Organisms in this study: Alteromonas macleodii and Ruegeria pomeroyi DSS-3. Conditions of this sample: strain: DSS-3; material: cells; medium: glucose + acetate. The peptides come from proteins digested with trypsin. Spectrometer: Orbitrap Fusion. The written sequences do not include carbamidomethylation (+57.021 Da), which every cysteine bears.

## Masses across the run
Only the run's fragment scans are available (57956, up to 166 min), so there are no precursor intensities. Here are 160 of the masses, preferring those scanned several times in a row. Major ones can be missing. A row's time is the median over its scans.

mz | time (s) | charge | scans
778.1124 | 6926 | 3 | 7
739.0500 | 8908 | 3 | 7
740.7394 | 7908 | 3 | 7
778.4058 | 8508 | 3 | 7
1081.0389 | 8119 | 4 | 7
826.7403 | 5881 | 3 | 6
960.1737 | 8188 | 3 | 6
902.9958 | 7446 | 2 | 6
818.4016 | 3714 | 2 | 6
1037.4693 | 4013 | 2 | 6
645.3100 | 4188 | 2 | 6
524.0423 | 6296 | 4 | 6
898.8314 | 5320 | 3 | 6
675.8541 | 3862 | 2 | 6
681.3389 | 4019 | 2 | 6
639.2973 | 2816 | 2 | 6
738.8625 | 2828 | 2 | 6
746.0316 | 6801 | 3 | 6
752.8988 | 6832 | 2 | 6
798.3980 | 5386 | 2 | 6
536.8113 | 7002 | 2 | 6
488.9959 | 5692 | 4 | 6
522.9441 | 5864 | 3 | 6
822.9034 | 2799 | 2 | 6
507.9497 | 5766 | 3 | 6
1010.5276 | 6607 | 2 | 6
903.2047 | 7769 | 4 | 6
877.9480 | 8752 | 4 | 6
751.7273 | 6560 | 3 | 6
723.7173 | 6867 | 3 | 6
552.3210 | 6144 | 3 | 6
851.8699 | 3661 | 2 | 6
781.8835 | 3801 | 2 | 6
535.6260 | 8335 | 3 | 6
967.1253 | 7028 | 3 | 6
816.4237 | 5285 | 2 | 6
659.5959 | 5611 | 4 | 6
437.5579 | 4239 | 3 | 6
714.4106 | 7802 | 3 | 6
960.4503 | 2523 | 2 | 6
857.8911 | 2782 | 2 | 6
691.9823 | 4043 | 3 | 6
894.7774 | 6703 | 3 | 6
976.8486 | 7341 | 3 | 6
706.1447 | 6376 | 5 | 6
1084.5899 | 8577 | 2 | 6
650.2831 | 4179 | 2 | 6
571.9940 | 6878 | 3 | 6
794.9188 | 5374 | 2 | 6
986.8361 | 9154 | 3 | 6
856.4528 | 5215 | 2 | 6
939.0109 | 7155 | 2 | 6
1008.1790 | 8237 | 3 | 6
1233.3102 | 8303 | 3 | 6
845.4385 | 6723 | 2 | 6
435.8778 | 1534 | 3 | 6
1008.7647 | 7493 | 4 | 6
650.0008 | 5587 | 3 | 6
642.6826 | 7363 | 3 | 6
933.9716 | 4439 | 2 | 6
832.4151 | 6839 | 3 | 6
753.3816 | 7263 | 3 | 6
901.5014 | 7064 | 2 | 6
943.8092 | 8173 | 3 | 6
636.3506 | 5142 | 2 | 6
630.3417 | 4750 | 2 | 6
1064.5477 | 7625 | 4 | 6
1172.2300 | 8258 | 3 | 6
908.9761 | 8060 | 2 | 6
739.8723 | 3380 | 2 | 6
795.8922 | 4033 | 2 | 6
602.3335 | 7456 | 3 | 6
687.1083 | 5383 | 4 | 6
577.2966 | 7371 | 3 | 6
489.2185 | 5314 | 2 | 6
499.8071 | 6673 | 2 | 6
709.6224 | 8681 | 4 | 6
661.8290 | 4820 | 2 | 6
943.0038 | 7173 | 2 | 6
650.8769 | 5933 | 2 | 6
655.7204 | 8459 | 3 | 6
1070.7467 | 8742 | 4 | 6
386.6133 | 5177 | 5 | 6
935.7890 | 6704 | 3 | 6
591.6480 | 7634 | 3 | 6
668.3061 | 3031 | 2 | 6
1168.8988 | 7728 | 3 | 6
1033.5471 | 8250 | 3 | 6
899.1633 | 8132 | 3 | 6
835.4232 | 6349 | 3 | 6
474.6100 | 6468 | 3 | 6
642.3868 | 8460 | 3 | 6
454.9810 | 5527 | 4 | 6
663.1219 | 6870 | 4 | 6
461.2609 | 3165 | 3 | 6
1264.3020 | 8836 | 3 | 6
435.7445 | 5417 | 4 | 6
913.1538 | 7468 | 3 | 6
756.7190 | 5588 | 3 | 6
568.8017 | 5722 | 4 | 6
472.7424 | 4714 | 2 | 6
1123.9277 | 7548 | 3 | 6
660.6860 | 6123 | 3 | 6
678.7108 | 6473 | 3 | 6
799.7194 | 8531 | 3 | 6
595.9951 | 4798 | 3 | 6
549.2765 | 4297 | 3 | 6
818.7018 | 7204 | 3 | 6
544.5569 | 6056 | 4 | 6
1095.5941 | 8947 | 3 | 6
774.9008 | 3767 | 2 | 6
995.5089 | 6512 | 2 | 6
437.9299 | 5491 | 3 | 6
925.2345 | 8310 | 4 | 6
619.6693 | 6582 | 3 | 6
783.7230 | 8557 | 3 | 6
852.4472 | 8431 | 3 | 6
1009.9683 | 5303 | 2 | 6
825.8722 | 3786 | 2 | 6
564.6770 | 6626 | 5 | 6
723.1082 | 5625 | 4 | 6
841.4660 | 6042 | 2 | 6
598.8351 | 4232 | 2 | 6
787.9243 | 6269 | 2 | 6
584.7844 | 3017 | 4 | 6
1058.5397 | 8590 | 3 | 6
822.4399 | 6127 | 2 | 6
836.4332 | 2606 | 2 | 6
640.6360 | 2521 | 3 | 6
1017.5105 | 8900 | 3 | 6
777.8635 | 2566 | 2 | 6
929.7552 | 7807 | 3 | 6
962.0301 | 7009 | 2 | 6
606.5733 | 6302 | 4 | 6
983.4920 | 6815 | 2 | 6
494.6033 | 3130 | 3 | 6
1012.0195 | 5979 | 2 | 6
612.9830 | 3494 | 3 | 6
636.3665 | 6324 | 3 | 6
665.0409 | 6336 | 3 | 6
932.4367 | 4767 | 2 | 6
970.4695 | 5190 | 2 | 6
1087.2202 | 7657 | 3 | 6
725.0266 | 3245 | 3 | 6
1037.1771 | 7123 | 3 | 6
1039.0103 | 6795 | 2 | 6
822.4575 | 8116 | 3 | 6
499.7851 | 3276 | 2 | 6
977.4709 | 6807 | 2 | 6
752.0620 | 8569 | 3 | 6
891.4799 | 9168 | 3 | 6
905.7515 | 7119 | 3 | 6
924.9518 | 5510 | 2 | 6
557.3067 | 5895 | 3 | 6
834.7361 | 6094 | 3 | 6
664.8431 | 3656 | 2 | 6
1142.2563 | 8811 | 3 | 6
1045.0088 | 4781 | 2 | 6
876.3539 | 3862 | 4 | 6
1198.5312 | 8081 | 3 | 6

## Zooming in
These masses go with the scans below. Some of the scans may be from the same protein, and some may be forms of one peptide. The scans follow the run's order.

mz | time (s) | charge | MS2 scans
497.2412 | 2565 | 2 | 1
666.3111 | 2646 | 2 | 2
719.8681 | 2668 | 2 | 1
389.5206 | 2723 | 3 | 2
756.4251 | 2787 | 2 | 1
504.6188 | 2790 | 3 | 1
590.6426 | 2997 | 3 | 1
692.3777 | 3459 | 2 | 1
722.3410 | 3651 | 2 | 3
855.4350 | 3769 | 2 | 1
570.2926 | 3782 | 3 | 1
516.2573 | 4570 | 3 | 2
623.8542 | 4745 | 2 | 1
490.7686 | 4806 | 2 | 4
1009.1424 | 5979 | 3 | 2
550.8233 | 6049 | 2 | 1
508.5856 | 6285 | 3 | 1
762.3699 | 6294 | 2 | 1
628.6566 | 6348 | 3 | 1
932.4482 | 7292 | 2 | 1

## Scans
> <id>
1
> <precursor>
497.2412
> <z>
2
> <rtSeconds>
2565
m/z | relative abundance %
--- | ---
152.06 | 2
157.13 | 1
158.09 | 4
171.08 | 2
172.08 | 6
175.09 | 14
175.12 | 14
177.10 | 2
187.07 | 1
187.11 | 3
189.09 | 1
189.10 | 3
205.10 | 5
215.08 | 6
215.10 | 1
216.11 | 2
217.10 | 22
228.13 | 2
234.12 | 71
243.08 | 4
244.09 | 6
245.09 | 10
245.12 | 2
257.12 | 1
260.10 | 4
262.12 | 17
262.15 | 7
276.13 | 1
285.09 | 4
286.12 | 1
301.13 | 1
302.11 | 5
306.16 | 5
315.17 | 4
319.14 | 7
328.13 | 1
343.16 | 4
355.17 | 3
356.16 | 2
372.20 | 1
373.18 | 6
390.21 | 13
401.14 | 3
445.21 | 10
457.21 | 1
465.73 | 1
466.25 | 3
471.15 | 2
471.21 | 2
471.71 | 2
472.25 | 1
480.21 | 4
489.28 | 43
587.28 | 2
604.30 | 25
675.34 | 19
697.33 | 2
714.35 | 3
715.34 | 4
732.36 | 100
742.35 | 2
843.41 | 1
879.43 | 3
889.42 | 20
Candidate sequences:
1) NFGADVQSR	99%
Identified fragments:
* 158.09 = y1-NH3
* 175.12 = y1
* 177.10 = internal FG-CO
* 187.07 = internal AD
* 187.11 = internal DV-CO
* 205.10 = internal FG
* 215.10 = internal DV
* 228.13 = internal VQ
* 234.12 = a2
* 244.09 = internal GAD
* 245.09 = b2-NH3
* 245.12 = y2-NH3
* 262.12 = b2
* 262.15 = y2
* 276.13 = internal FGA
* 301.13 = b3-H2O
* 302.11 = b3-NH3
* 315.17 = internal VQS
* 319.14 = b3
* 343.16 = internal DVQ
* 372.20 = y3-H2O
* 373.18 = y3-NH3
* 390.21 = y3
* 472.25 = y4-NH3
* 489.28 = y4
* 587.28 = y5-NH3
* 604.30 = y5
* 675.34 = y6
* 714.35 = y7-H2O
* 715.34 = y7-NH3
* 732.36 = y7
* 879.43 = y8

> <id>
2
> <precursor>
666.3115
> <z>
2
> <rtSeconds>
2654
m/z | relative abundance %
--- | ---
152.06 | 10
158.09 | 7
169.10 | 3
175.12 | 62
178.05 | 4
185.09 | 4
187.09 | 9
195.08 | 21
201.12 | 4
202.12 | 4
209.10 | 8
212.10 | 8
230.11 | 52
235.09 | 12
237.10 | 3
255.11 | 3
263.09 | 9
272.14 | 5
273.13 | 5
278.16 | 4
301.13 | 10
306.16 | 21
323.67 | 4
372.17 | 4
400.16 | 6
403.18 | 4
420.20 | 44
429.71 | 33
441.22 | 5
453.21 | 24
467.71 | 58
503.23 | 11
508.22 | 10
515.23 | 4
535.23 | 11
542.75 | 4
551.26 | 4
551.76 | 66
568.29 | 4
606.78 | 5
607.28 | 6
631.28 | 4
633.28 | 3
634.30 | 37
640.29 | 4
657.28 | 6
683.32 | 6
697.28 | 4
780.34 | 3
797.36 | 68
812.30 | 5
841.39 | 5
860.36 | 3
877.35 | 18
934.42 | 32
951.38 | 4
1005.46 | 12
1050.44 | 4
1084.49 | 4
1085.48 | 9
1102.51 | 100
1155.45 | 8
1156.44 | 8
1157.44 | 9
Candidate sequences:
1) TQPAHYVDMNR	99%
Identified fragments:
* 158.09 = y1-NH3
* 169.10 = internal PA
* 175.12 = y1
* 202.12 = a2
* 209.10 = internal AH
* 212.10 = b2-H2O
* 230.11 = b2
* 272.14 = y2-NH3
* 273.13 = internal HY-CO
* 301.13 = internal HY
* 306.16 = internal PAH
* 372.17 = internal AHY
* 403.18 = y3-NH3
* 420.20 = y3
* 467.71 = y7++
* 503.23 = y8++
* 515.23 = internal HYVD
* 535.23 = y4
* 542.75 = y9-H2O++
* 551.76 = y9++
* 568.29 = internal PAHYV
* 606.78 = y10-H2O++
* 607.28 = y10-NH3++
* 634.30 = y5
* 683.32 = internal PAHYVD
* 780.34 = y6-NH3
* 797.36 = y6
* 934.42 = y7
* 1005.46 = y8
* 1085.48 = y9-NH3
* 1102.51 = y9

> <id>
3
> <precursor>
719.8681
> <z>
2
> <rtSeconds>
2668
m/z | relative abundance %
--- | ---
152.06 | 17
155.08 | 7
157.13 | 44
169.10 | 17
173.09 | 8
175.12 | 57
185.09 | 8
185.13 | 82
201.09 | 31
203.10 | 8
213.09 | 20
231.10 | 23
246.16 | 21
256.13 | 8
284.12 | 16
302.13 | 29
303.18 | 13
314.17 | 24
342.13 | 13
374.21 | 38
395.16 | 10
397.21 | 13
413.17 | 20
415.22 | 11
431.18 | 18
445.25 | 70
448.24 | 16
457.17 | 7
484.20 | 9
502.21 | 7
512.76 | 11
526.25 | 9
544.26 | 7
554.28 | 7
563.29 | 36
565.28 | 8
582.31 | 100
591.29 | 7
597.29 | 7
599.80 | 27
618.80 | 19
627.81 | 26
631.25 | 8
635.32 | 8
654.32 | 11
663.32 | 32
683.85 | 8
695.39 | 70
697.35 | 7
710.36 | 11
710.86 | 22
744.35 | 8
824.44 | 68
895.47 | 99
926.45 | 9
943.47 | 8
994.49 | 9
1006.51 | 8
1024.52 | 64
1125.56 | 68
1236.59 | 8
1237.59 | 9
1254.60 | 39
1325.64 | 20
Candidate sequences:
1) IAETEAELHAAQR	99%
Identified fragments:
* 157.13 = a2
* 173.09 = internal AE-CO
* 175.12 = y1
* 185.13 = b2
* 201.09 = internal AE
* 203.10 = internal ET-CO
* 213.09 = internal ET-H2O
* 231.10 = internal ET
* 284.12 = internal AET-H2O
* 302.13 = internal AET
* 303.18 = y2
* 314.17 = b3
* 374.21 = y3
* 397.21 = b4-H2O
* 415.22 = b4
* 431.18 = internal AETE
* 445.25 = y4
* 448.24 = y8++
* 512.76 = y9++
* 526.25 = b5-H2O
* 544.26 = b5
* 554.28 = y10-H2O++
* 563.29 = y10++
* 565.28 = y5-NH3
* 582.31 = y5
* 597.29 = b6-H2O
* 618.80 = y11-H2O++
* 627.81 = y11++
* 654.32 = y12-H2O++
* 663.32 = y12++
* 695.39 = y6
* 710.86 = precursor-H2O++
* 744.35 = b7
* 824.44 = y7
* 895.47 = y8
* 994.49 = b9
* 1006.51 = y9-H2O
* 1024.52 = y9
* 1125.56 = y10
* 1236.59 = y11-H2O
* 1237.59 = y11-NH3
* 1254.60 = y11
* 1325.64 = y12

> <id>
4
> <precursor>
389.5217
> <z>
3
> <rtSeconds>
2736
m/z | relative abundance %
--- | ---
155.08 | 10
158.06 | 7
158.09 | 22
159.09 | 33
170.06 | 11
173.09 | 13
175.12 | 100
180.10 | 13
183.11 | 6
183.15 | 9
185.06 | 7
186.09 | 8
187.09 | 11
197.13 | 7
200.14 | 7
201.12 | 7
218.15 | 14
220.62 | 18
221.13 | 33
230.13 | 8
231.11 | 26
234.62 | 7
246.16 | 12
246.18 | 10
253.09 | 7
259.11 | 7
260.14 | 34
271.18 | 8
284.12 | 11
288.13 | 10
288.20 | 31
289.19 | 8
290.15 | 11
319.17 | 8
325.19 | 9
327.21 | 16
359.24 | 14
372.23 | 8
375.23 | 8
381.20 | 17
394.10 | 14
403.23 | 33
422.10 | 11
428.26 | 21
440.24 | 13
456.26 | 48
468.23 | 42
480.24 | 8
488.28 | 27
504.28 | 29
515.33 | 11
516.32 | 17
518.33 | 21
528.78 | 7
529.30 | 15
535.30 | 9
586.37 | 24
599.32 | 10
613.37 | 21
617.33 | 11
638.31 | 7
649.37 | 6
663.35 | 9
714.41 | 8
Candidate sequences:
1) TWDDMKTAAK	90%
Identified fragments:
* 159.09 = W immonium
* 200.14 = y2-H2O
* 201.12 = y2-NH3
* 218.15 = y2
* 260.14 = a2
* 271.18 = y3-H2O
* 288.13 = b2
* 289.19 = y3
* 325.19 = y6++
* 372.23 = y4-H2O
* 518.33 = y5
* 649.37 = y6
Looks chimeric with: GGSDHTPLLDR/3 at m/z 389.86, with y1 175.12, y2 290.15, y3 403.23, y4 516.32, y5 613.37, y6 714.41

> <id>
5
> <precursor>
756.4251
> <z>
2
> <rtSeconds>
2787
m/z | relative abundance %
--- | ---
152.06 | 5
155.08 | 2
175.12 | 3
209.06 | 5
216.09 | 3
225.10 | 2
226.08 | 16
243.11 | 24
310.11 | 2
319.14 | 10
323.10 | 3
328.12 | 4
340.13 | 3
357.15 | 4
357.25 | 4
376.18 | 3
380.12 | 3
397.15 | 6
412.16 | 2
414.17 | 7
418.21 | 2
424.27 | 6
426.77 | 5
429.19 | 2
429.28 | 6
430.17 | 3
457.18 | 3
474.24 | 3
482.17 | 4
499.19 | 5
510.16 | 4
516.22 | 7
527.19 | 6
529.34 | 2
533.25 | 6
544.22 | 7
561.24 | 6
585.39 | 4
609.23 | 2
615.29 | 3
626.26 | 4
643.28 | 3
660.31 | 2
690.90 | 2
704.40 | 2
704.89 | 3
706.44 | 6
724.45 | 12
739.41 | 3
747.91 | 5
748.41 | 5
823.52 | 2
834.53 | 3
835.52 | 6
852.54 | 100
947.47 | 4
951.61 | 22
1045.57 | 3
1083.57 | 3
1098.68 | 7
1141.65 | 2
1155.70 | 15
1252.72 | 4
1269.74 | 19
Candidate sequences:
1) NQNGFVPGIRPGKK	99%
Identified fragments:
* 155.08 = internal PG
* 225.10 = b2-H2O
* 226.08 = b2-NH3
* 243.11 = b2
* 319.14 = internal NGF
* 340.13 = b3-NH3
* 357.15 = b3
* 397.15 = b4-NH3
* 414.17 = b4
* 418.21 = internal NGFV
* 424.27 = internal PGIR
* 426.77 = y8++
* 429.28 = y4
* 533.25 = a5
* 544.22 = b5-NH3
* 561.24 = b5
* 585.39 = y5
* 643.28 = b6-NH3
* 660.31 = b6
* 747.91 = precursor-NH3++
* 748.41 = precursor-NH3++ isotope
* 835.52 = y8-NH3
* 852.54 = y8
* 951.61 = y9
* 1083.57 = b10
* 1098.68 = y10
* 1155.70 = y11
* 1252.72 = y12-NH3
* 1269.74 = y12

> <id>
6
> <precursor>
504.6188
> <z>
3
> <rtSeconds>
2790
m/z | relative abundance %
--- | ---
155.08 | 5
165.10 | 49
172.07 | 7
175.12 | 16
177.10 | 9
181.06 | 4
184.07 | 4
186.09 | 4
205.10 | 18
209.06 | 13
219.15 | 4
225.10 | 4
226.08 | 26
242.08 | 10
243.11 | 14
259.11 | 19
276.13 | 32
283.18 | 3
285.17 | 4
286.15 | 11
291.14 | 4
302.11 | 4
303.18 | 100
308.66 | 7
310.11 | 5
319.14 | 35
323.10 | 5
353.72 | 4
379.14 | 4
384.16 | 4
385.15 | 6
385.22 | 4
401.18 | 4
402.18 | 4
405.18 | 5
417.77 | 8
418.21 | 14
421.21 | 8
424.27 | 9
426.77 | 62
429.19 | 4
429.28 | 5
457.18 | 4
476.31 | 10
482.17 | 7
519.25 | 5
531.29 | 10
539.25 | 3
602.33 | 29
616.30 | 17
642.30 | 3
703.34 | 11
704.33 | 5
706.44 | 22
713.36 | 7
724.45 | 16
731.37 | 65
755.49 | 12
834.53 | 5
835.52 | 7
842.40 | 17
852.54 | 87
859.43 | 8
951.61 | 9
Same neutral mass as scan 5, in a different charge state and at about the same time. The peaks in common include scan 5's b2, y4, y8, y8++ and y9.
Candidate sequences:
1) NQNGFVPGIRPGKK	90%
Identified fragments:
* 225.10 = b2-H2O
* 226.08 = b2-NH3
* 243.11 = b2
* 283.18 = internal PGK
* 319.14 = internal NGF
* 424.27 = internal PGIR
* 426.77 = y8++
* 429.28 = y4
* 476.31 = y9++
* 642.30 = b6-H2O
* 755.49 = y7
* 852.54 = y8
* 951.61 = y9
Looks chimeric with: FQEALDQR/2 at m/z 503.75, with y1 175.12, b2 276.13, y2 303.18, b3 405.18, y3 418.21, y4 531.29, y5 602.33, b6 704.33, y6 731.37, y7 859.43

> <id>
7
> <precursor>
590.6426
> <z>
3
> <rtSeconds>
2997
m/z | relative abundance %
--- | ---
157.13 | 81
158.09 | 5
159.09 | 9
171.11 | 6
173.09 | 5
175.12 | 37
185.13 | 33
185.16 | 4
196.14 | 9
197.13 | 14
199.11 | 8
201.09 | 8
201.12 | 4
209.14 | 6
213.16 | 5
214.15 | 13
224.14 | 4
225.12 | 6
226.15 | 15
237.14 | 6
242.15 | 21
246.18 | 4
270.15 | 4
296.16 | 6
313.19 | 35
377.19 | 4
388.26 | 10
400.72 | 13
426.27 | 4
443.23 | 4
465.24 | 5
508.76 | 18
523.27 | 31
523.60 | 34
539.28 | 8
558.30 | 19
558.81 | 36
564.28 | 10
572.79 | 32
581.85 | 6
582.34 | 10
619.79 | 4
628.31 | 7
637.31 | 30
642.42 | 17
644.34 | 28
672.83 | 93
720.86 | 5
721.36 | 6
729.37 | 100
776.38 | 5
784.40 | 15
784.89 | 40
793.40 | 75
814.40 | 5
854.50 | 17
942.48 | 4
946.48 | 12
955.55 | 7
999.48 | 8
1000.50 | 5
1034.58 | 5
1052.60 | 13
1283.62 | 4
Candidate sequences:
1) AIQLAEQSERPATAER	99%
Identified fragments:
* 157.13 = a2
* 158.09 = y1-NH3
* 173.09 = internal AT
* 175.12 = y1
* 185.13 = b2
* 201.09 = internal AE
* 214.15 = internal IQ-CO
* 242.15 = internal IQ
* 270.15 = internal PAT
* 296.16 = b3-NH3
* 313.19 = b3
* 400.72 = y7++
* 426.27 = b4
* 465.24 = y8++
* 508.76 = y9++
* 564.28 = y10-NH3++
* 572.79 = y10++
* 628.31 = y11-H2O++
* 637.31 = y11++
* 644.34 = y6
* 672.83 = y12++
* 729.37 = y13++
* 784.40 = y14-H2O++
* 784.89 = y14-NH3++
* 793.40 = y14++
* 999.48 = y9-NH3

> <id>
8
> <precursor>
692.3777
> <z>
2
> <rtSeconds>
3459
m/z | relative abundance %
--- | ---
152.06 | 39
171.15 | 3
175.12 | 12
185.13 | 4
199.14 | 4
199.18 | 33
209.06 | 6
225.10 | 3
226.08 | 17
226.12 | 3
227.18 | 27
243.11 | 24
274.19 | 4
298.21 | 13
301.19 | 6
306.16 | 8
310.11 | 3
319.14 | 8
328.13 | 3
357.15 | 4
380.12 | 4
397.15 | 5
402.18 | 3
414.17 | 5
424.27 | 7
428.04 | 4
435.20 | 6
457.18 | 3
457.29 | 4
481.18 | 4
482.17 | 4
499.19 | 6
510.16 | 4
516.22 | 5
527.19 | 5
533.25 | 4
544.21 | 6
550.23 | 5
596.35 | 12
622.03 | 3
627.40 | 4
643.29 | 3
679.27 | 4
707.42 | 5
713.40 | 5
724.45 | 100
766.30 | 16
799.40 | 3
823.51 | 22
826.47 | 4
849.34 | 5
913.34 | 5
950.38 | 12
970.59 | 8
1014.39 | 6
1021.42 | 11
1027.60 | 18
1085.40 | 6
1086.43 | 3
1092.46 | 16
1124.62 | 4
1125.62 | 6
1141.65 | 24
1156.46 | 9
Relative to scan 6, this peptide measures about 128.09 Da lighter. Shared peaks include scan 6's b2. Moved by the same mass: scan 6's y4 to 301.19 (y3 here), y7 to 627.40 (y6 here), y8 to 724.45 (y7 here), y9 to 823.51 (y8 here).
Candidate sequences:
1) NQNGFVPGIRPGK	99%
Identified fragments:
* 225.10 = b2-H2O
* 226.08 = b2-NH3
* 243.11 = b2
* 301.19 = y3
* 319.14 = internal NGF
* 357.15 = b3
* 397.15 = b4-NH3
* 414.17 = b4
* 424.27 = internal PGIR
* 457.29 = y4
* 544.21 = b5-NH3
* 627.40 = y6
* 643.29 = b6-NH3
* 707.42 = y7-NH3
* 724.45 = y7
* 823.51 = y8
* 970.59 = y9
* 1027.60 = y10
* 1124.62 = y11-NH3
* 1141.65 = y11
Looks chimeric with: LLAATM(ox)SEDEMR/2 at m/z 691.82, with y1 175.12, b2 227.18, b3 298.21, y2 306.16, y3 435.20, y4 550.23, y5 679.27, y6 766.30, y7 913.34, y8 1014.39, y10 1156.46

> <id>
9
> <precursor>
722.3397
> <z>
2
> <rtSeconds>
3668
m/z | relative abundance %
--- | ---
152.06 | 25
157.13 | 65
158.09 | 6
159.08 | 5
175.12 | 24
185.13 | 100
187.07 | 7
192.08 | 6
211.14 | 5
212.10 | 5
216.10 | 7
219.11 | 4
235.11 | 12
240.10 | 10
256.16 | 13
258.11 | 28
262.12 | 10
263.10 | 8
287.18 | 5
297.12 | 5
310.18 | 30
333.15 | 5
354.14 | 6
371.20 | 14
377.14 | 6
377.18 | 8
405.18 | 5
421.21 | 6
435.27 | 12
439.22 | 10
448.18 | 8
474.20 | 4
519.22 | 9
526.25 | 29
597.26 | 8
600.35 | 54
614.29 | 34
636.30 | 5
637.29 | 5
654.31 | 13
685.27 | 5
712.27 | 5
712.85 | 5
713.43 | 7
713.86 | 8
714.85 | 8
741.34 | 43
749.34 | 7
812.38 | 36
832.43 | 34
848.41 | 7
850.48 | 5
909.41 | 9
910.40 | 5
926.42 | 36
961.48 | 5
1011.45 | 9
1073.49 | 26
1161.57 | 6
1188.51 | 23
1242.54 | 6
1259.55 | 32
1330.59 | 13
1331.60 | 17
Candidate sequences:
1) IAADFNASQSEYK	99%
Identified fragments:
* 157.13 = a2
* 159.08 = internal AS
* 185.13 = b2
* 187.07 = internal AD
* 216.10 = internal SQ
* 235.11 = internal DF-CO
* 256.16 = b3
* 258.11 = internal AAD
* 262.12 = internal FN
* 263.10 = internal DF
* 310.18 = y2
* 333.15 = internal FNA
* 371.20 = b4
* 377.14 = internal DFN
* 405.18 = internal AADF
* 421.21 = y3-H2O
* 439.22 = y3
* 448.18 = internal ADFN
* 526.25 = y4
* 614.29 = b6-H2O
* 636.30 = y5-H2O
* 637.29 = y5-NH3
* 654.31 = y5
* 741.34 = y6
* 812.38 = y7
* 926.42 = y8
* 1073.49 = y9
* 1188.51 = y10
* 1242.54 = y11-NH3
* 1259.55 = y11
* 1330.59 = y12
* 1331.60 = y12 isotope

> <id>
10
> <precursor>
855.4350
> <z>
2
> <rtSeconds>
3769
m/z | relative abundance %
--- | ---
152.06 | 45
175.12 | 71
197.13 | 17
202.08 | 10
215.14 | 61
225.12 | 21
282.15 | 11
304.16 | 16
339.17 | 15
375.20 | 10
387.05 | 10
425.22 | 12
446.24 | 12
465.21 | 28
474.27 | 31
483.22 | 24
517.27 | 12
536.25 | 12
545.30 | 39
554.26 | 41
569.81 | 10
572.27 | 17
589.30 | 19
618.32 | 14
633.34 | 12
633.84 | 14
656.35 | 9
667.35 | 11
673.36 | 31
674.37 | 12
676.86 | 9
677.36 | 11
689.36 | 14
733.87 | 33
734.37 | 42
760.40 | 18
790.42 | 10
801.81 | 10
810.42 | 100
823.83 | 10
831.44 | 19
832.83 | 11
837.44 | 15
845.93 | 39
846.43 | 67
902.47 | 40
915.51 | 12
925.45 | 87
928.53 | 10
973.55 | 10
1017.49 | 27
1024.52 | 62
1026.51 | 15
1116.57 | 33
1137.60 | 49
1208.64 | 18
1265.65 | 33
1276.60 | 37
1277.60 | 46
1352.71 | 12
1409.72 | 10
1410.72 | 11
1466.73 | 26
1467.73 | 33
Candidate sequences:
1) ELGGSGALVDHQAGLER at M+1	99%
Identified fragments:
* 175.12 = y1
* 202.08 = internal GGS
* 215.14 = a2
* 225.12 = b2-H2O
* 282.15 = b3-H2O
* 304.16 = y2
* 339.17 = b4-H2O
* 474.27 = y4
* 483.22 = b6-H2O
* 545.30 = y5
* 554.26 = b7-H2O
* 572.27 = b7
* 633.34 = y12++
* 633.84 = y12++ isotope
* 667.35 = b8-H2O
* 673.36 = y6
* 676.86 = y13++
* 677.36 = y13++ isotope
* 733.87 = y15++
* 734.37 = y15++ isotope
* 790.42 = y16++
* 810.42 = y7
* 845.93 = precursor-H2O++
* 846.43 = precursor-NH3++
* 925.45 = y8
* 1024.52 = y9
* 1137.60 = y10
* 1208.64 = y11
* 1265.65 = y12
* 1409.72 = y14
* 1410.72 = y14 isotope
* 1466.73 = y15
* 1467.73 = y15 isotope

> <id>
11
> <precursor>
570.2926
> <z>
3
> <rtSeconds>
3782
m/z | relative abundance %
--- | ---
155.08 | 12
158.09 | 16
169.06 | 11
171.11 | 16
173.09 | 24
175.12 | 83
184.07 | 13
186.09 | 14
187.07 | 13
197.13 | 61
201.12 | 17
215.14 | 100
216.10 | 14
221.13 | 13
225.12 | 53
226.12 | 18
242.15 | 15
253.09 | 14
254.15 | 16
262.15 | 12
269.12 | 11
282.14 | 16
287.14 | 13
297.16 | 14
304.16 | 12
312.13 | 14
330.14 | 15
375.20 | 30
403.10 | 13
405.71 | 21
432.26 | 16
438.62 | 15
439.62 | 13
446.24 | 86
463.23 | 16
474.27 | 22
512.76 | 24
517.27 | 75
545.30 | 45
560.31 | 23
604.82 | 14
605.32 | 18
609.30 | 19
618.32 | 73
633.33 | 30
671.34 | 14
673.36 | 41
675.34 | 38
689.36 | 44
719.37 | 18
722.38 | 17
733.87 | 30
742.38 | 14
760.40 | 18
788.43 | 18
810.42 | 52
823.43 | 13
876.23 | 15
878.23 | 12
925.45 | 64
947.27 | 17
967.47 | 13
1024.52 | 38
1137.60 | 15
Candidate sequences:
1) ELGGSGALVDHQAGLER	99%
Identified fragments:
* 158.09 = y1-NH3
* 171.11 = internal LG
* 175.12 = y1
* 215.14 = a2
* 216.10 = internal SGA
* 225.12 = b2-H2O
* 242.15 = internal GAL
* 253.09 = internal DH
* 282.14 = b3-H2O
* 287.14 = y2-NH3
* 304.16 = y2
* 405.71 = y7++
* 463.23 = y8++
* 474.27 = y4
* 512.76 = y9++
* 545.30 = y5
* 604.82 = y11++
* 605.32 = y11++ isotope
* 609.30 = b13-H2O++
* 633.33 = y12++
* 673.36 = y6
* 733.87 = y15++
* 810.42 = y7
* 925.45 = y8
* 1024.52 = y9
* 1137.60 = y10

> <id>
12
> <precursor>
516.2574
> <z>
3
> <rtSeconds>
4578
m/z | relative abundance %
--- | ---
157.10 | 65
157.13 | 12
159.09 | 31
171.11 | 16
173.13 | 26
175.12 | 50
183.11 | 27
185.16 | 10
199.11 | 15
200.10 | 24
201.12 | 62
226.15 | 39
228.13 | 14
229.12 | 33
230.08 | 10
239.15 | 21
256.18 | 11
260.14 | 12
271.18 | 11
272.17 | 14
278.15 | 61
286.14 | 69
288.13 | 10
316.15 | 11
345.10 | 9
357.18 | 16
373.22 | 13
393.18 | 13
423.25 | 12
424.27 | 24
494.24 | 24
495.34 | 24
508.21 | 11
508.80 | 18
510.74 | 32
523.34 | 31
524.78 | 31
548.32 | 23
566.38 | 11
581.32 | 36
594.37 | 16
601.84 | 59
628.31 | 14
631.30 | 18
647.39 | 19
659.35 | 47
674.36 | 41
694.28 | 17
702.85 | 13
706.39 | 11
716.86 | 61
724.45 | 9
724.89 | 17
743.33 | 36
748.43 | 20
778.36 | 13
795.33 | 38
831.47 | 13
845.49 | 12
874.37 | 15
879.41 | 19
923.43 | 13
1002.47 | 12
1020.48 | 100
Candidate sequences:
1) AAGVEVPKTWDDMK	99%
Identified fragments:
* 159.09 = W immonium
* 200.10 = b3
* 228.13 = internal AGV
* 260.14 = y2-H2O
* 278.15 = y2
* 286.14 = internal GVE
* 357.18 = internal AGVE
* 393.18 = y3
* 508.21 = y4
* 510.74 = y8++
* 628.31 = internal PKTWD
* 694.28 = y5
* 702.85 = y12++
* 743.33 = internal PKTWDD
* 795.33 = y6
* 923.43 = y7
* 1002.47 = y8-H2O
* 1020.48 = y8

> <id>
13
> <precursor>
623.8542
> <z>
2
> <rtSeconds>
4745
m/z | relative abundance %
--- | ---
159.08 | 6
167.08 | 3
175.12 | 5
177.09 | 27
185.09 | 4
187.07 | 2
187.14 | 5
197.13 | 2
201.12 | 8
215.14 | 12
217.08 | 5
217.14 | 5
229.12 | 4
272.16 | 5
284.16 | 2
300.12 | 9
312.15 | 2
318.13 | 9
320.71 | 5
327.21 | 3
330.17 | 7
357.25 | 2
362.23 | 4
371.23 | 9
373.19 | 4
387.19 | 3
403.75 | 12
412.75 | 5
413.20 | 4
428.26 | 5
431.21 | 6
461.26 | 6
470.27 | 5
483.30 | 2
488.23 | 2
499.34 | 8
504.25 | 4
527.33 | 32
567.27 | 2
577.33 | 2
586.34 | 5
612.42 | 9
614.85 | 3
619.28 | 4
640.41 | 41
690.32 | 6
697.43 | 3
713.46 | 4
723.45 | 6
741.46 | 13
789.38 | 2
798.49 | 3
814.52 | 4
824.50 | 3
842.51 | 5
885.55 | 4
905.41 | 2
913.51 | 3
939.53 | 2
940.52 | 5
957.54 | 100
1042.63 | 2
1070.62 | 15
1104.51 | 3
Candidate sequences:
1) RAVTVLTTDLTG	99%
Identified fragments:
* 159.08 = y2-H2O
* 177.09 = y2
* 187.14 = internal LT-CO
* 197.13 = internal LT-H2O
* 201.12 = internal VT
* 215.14 = internal LT
* 217.08 = internal TD
* 229.12 = internal DL
* 272.16 = y3-H2O
* 300.12 = internal TTD-H2O
* 312.15 = internal TDL-H2O
* 318.13 = internal TTD
* 320.71 = b6++
* 327.21 = b3
* 330.17 = internal TDL
* 362.23 = b7-H2O++
* 371.23 = b7++
* 387.19 = y4-H2O
* 412.75 = b8-H2O++
* 428.26 = b4
* 431.21 = internal LTTD
* 470.27 = b9-H2O++
* 488.23 = y5-H2O
* 499.34 = a5
* 527.33 = b5
* 577.33 = b11-H2O++
* 586.34 = b11++
* 612.42 = a6
* 640.41 = b6
* 713.46 = a7
* 723.45 = b7-H2O
* 741.46 = b7
* 814.52 = a8
* 824.50 = b8-H2O
* 842.51 = b8
* 939.53 = b9-H2O
* 940.52 = b9-NH3
* 957.54 = b9
* 1042.63 = a10
* 1070.62 = b10

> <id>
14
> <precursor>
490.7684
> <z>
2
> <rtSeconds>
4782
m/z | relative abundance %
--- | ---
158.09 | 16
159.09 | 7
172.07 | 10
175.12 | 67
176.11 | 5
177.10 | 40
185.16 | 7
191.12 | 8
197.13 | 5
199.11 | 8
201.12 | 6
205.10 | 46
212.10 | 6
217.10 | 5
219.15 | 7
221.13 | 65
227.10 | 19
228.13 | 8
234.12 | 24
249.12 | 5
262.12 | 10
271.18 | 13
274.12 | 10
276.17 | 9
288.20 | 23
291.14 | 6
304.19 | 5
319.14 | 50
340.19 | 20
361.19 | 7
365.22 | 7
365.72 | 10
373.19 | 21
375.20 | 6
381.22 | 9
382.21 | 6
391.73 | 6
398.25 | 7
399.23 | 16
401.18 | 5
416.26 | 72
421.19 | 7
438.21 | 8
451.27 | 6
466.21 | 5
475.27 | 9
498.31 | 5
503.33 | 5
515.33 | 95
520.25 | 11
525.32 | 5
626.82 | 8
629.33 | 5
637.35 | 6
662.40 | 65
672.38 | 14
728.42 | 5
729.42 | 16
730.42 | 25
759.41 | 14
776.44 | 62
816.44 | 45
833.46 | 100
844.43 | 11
Candidate sequences:
1) FGNFVQIR	99%
Identified fragments:
* 158.09 = y1-NH3
* 172.07 = internal GN
* 175.12 = y1
* 177.10 = a2
* 205.10 = b2
* 228.13 = internal VQ
* 234.12 = internal NF-CO
* 262.12 = internal NF
* 271.18 = y2-NH3
* 288.20 = y2
* 291.14 = a3
* 319.14 = b3
* 361.19 = internal NFV
* 375.20 = internal FVQ
* 398.25 = y3-H2O
* 399.23 = y3-NH3
* 416.26 = y3
* 438.21 = a4
* 466.21 = b4
* 498.31 = y4-NH3
* 515.33 = y4
* 662.40 = y5
* 759.41 = y6-NH3
* 776.44 = y6
* 816.44 = y7-NH3
* 833.46 = y7

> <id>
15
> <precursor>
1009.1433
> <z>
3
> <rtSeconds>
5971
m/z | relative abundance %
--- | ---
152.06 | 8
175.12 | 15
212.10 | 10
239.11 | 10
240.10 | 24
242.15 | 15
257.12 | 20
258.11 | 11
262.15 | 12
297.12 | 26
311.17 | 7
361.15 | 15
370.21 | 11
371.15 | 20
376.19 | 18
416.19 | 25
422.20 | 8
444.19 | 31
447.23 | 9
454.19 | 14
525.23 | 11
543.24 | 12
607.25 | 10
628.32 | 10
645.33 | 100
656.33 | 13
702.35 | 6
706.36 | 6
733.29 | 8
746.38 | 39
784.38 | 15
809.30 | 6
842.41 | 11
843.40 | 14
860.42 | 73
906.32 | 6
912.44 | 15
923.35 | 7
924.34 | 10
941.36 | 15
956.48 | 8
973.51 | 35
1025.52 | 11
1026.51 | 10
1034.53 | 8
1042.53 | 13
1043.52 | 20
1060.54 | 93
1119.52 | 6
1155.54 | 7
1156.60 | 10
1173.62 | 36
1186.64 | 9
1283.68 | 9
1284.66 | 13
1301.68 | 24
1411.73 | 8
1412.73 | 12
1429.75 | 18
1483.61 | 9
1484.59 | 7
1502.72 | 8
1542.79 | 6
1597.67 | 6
Candidate sequences:
1) EQGFYDSNPGTDTAIQQLSLNTPTANSR	99%
Identified fragments:
* 175.12 = y1
* 212.10 = internal NP
* 240.10 = b2-H2O
* 242.15 = internal IQ
* 257.12 = internal QQ
* 258.11 = b2
* 262.15 = y2
* 297.12 = b3-H2O
* 370.21 = internal IQQ
* 371.15 = internal PGTD
* 376.19 = y3
* 422.20 = y8-NH3++
* 444.19 = b4-H2O
* 447.23 = y4
* 543.24 = internal PGTDTA
* 607.25 = b5-H2O
* 645.33 = y6
* 746.38 = y7
* 809.30 = b7-H2O
* 842.41 = y8-H2O
* 843.40 = y8-NH3
* 860.42 = y8
* 923.35 = b8-H2O
* 924.34 = b8-NH3
* 941.36 = b8
* 956.48 = y9-NH3
* 973.51 = y9
* 1042.53 = y10-H2O
* 1060.54 = y10
* 1156.60 = y11-NH3
* 1173.62 = y11
* 1284.66 = y12-NH3
* 1301.68 = y12
* 1411.73 = y13-H2O
* 1412.73 = y13-H2O isotope
* 1429.75 = y13
* 1483.61 = b14

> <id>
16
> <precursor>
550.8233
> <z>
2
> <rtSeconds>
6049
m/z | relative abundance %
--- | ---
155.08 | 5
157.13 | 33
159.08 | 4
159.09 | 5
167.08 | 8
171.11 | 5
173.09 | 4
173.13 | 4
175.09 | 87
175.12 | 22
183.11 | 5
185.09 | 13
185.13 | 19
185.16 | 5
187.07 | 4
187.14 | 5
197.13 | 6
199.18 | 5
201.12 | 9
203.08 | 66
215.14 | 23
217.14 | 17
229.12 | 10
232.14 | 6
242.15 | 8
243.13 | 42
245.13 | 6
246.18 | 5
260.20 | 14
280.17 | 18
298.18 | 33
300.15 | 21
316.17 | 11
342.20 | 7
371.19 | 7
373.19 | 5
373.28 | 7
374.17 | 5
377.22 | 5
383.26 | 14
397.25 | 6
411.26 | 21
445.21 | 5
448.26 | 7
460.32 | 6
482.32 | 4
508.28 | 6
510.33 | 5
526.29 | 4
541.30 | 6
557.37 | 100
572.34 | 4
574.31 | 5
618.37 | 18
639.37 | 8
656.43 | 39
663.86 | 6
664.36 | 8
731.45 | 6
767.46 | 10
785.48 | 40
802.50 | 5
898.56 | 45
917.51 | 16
Candidate sequences:
1) AMLEVPSLIK	99%
Identified fragments:
* 167.08 = internal PS-H2O
* 173.13 = internal SL-CO
* 175.09 = a2
* 183.11 = internal SL-H2O
* 185.09 = internal PS
* 197.13 = internal VP
* 201.12 = internal SL
* 203.08 = b2
* 215.14 = internal LE-CO
* 217.14 = internal ML-CO
* 229.12 = internal EV
* 243.13 = internal LE
* 245.13 = internal ML
* 260.20 = y2
* 280.17 = internal PSL-H2O
* 298.18 = internal PSL
* 316.17 = b3
* 342.20 = internal LEV
* 373.28 = y3
* 374.17 = internal MLE
* 397.25 = internal VPSL
* 411.26 = internal PSLI
* 445.21 = b4
* 460.32 = y4
* 557.37 = y5
* 656.43 = y6
* 767.46 = y7-H2O
* 785.48 = y7
* 898.56 = y8

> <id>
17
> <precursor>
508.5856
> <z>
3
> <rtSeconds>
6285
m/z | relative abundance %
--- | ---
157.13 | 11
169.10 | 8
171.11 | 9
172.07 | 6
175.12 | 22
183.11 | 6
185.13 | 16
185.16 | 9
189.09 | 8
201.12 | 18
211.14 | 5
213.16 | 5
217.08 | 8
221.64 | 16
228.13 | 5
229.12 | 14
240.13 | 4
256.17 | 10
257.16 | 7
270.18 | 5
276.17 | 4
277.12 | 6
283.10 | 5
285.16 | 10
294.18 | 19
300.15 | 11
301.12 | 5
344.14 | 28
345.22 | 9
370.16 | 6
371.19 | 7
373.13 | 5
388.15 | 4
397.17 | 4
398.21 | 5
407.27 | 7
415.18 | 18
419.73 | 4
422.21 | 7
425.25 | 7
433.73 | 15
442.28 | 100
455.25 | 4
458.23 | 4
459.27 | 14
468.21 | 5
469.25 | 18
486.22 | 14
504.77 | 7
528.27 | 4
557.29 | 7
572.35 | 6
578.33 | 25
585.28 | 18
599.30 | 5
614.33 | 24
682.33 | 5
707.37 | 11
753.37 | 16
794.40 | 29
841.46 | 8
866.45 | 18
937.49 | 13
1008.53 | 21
Candidate sequences:
1) LDDIAAMSEGNLFK	98%
Identified fragments:
* 201.12 = a2
* 229.12 = b2
* 256.17 = internal IAA
* 276.17 = y2-H2O
* 283.10 = internal EGN-H2O
* 294.18 = y2
* 300.15 = internal DIA
* 301.12 = internal EGN
* 344.14 = b3
* 371.19 = internal DIAA
* 388.15 = internal SEGN
* 407.27 = y3
* 415.18 = internal DDIA
* 528.27 = b5
* 578.33 = y5
* 599.30 = b6
* 707.37 = y6
* 794.40 = y7
Looks chimeric with: AAAAHYPALAALAGGIGDPAVR/4 at m/z 509.03, with y1 175.12, b4 285.16, y3 345.22, b5 422.21, y4 442.28, b6 585.28, y6 614.33, b7 682.33, b8 753.37, y9 841.46, b9 866.45, b10 937.49, b11 1008.53

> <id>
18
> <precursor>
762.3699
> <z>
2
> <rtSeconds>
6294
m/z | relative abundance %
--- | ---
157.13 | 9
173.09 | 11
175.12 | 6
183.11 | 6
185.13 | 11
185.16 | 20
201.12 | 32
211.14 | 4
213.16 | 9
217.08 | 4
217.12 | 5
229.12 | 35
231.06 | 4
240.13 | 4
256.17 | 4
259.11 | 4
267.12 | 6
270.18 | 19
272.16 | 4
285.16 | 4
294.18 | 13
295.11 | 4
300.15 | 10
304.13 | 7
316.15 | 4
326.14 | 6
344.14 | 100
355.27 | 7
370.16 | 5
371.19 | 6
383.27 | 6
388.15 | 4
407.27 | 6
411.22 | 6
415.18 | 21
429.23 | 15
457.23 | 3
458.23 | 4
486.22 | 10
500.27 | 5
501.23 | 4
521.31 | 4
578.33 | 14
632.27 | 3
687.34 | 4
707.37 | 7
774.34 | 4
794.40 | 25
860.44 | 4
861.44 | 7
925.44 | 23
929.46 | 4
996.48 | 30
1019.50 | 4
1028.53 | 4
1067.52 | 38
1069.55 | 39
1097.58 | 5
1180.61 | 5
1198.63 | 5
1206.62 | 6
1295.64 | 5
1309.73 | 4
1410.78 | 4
The same neutral mass as scan 17, in a different charge state and at about the same time. Recurring here: that scan's b2, b3, y2, y3, y5, y6 and y7.
Candidate sequences:
1) LDDIAAMSEGNLFK	90%
Identified fragments:
* 157.13 = internal IA-CO
* 185.13 = internal IA
* 201.12 = a2
* 217.08 = internal SE
* 229.12 = b2
* 231.06 = internal DD
* 256.17 = internal IAA
* 285.16 = internal GNL
* 294.18 = y2
* 300.15 = internal DIA
* 316.15 = a3
* 326.14 = b3-H2O
* 344.14 = b3
* 371.19 = internal DIAA
* 388.15 = internal SEGN
* 407.27 = y3
* 415.18 = internal DDIA
* 429.23 = a4
* 457.23 = b4
* 521.31 = y4
* 578.33 = y5
* 707.37 = y6
* 794.40 = y7
* 925.44 = y8
* 996.48 = y9
* 1067.52 = y10
* 1180.61 = y11

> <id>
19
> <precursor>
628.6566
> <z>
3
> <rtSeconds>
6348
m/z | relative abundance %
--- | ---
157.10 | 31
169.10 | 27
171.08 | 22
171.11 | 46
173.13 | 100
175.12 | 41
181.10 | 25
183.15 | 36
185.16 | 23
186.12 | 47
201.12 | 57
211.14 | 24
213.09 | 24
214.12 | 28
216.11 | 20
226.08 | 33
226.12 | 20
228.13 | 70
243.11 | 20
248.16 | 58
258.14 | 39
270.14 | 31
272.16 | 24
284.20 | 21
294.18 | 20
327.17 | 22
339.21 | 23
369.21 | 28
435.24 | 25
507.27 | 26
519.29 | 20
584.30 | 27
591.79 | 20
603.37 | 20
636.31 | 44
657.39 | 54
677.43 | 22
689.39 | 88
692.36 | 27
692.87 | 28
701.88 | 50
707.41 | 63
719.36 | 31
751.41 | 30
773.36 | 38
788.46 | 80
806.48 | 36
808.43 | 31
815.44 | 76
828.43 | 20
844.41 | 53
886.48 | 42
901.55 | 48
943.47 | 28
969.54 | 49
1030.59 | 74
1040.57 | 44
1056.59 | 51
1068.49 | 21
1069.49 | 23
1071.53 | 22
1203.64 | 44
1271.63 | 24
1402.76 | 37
Candidate sequences:
1) MPTAVLAQQVAHEFGQR at M+1	90%
Identified fragments:
* 175.12 = y1
* 507.27 = y4
* 591.79 = y10-NH3++
* 636.31 = y5
* 692.36 = y12++
* 692.87 = y12++ isotope
* 773.36 = y6
* 844.41 = y7
* 943.47 = y8
* 1071.53 = y9

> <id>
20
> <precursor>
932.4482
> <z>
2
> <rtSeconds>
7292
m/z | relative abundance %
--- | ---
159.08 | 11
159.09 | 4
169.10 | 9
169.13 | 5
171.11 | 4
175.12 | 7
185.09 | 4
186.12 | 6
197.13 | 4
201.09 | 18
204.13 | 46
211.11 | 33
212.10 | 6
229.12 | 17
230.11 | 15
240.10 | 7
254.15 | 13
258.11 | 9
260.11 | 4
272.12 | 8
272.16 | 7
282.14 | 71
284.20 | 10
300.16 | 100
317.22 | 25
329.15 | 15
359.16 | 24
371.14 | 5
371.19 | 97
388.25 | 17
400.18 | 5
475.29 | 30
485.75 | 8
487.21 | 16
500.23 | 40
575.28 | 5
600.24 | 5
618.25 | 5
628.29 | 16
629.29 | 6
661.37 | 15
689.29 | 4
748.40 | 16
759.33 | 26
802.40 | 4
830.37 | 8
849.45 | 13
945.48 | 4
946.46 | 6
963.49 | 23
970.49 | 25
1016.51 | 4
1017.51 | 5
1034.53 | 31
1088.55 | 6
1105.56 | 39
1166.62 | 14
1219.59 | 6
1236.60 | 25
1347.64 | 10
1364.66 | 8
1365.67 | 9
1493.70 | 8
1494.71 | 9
Candidate sequences:
1) (ac)-VSAAEQMAANTSWSALGK	99%
Identified fragments:
* 159.08 = internal SA
* 159.09 = W immonium
* 171.11 = internal LG
* 186.12 = y2-H2O
* 201.09 = internal AE
* 204.13 = y2
* 211.11 = b2-H2O
* 212.10 = internal SAA-H2O
* 229.12 = b2
* 230.11 = internal SAA
* 240.10 = internal EQ-H2O
* 258.11 = internal EQ
* 260.11 = internal QM
* 272.12 = internal AAE
* 272.16 = a3
* 282.14 = b3-H2O
* 300.16 = b3
* 317.22 = y3
* 329.15 = internal AEQ
* 359.16 = internal SAAE
* 371.19 = b4
* 388.25 = y4
* 400.18 = internal AAEQ
* 475.29 = y5
* 500.23 = b5
* 628.29 = b6
* 661.37 = y6
* 748.40 = y7
* 759.33 = b7
* 830.37 = b8
* 849.45 = y8
* 945.48 = y9-H2O
* 946.46 = y9-NH3
* 963.49 = y9
* 1016.51 = y10-H2O
* 1017.51 = y10-NH3
* 1034.53 = y10
* 1105.56 = y11
* 1236.60 = y12
* 1347.64 = y13-NH3
* 1364.66 = y13
* 1365.67 = y13 isotope
* 1493.70 = y14
* 1494.71 = y14 isotope

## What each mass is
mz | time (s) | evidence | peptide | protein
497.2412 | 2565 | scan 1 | NFGADVQSR | Tyrosine specific protein phosphatases domain-containing protein (Q5LML5)
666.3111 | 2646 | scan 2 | TQPAHYVDMNR | L-ornithine N(alpha)-acyltransferase (Q5LRZ0)
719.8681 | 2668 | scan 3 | IAETEAELHAAQR | L-ornithine N(alpha)-acyltransferase (Q5LRZ0)
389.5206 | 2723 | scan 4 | TWDDMKTAAK | ugpB
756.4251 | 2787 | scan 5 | NQNGFVPGIRPGKK | secY
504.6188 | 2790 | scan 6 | NQNGFVPGIRPGKK | secY
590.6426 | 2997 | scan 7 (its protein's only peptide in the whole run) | AIQLAEQSERPATAER | Chain length determinant protein, putative (Q5LV62) (rests on one peptide)
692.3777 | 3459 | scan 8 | NQNGFVPGIRPGK | secY
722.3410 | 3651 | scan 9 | IAADFNASQSEYK | ugpB
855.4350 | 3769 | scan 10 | ELGGSGALVDHQAGLER at M+1 | L-ornithine N(alpha)-acyltransferase (Q5LRZ0)
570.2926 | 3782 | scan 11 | ELGGSGALVDHQAGLER | L-ornithine N(alpha)-acyltransferase (Q5LRZ0)
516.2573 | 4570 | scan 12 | AAGVEVPKTWDDMK | ugpB
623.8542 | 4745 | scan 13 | RAVTVLTTDLTG | pal
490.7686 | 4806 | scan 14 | FGNFVQIR | ugpB
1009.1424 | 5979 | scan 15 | EQGFYDSNPGTDTAIQQLSLNTPTANSR | ugpB
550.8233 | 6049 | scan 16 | AMLEVPSLIK | L-ornithine N(alpha)-acyltransferase (Q5LRZ0)
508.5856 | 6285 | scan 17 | LDDIAAMSEGNLFK | ugpB
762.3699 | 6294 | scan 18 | LDDIAAMSEGNLFK | ugpB
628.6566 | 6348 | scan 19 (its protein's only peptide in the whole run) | MPTAVLAQQVAHEFGQR at M+1 | Chain length determinant protein, putative (Q5LV62) (rests on one peptide)
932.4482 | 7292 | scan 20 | (ac)-VSAAEQMAANTSWSALGK | secY

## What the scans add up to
- Scans 2, 3, 10, 11 and 16: 4 peptides of L-ornithine N(alpha)-acyltransferase (SPO1980, Q5LRZ0). These scans cover residues 12-24, 33-49, 177-187 and 198-207 of its 251 residues.
- Scans 4, 9, 12, 14, 15, 17 and 18: 6 peptides of sn-glycerol-3-phosphate-binding periplasmic protein UgpB (ugpB, Q5LX31). These scans cover residues 71-83, 184-201, 258-271, 383-410 and 414-421 of its 461 residues.
- Scans 5, 6, 8 and 20: 3 peptides of Protein translocase subunit SecY (secY, Q5LW37). These scans cover residues 2-19 and 349-362 of its 455 residues.
- Scans 7 and 19: 2 peptides of Chain length determinant protein, putative (SPO0840, Q5LV62). These scans cover residues 145-161 and 241-256 of its 427 residues.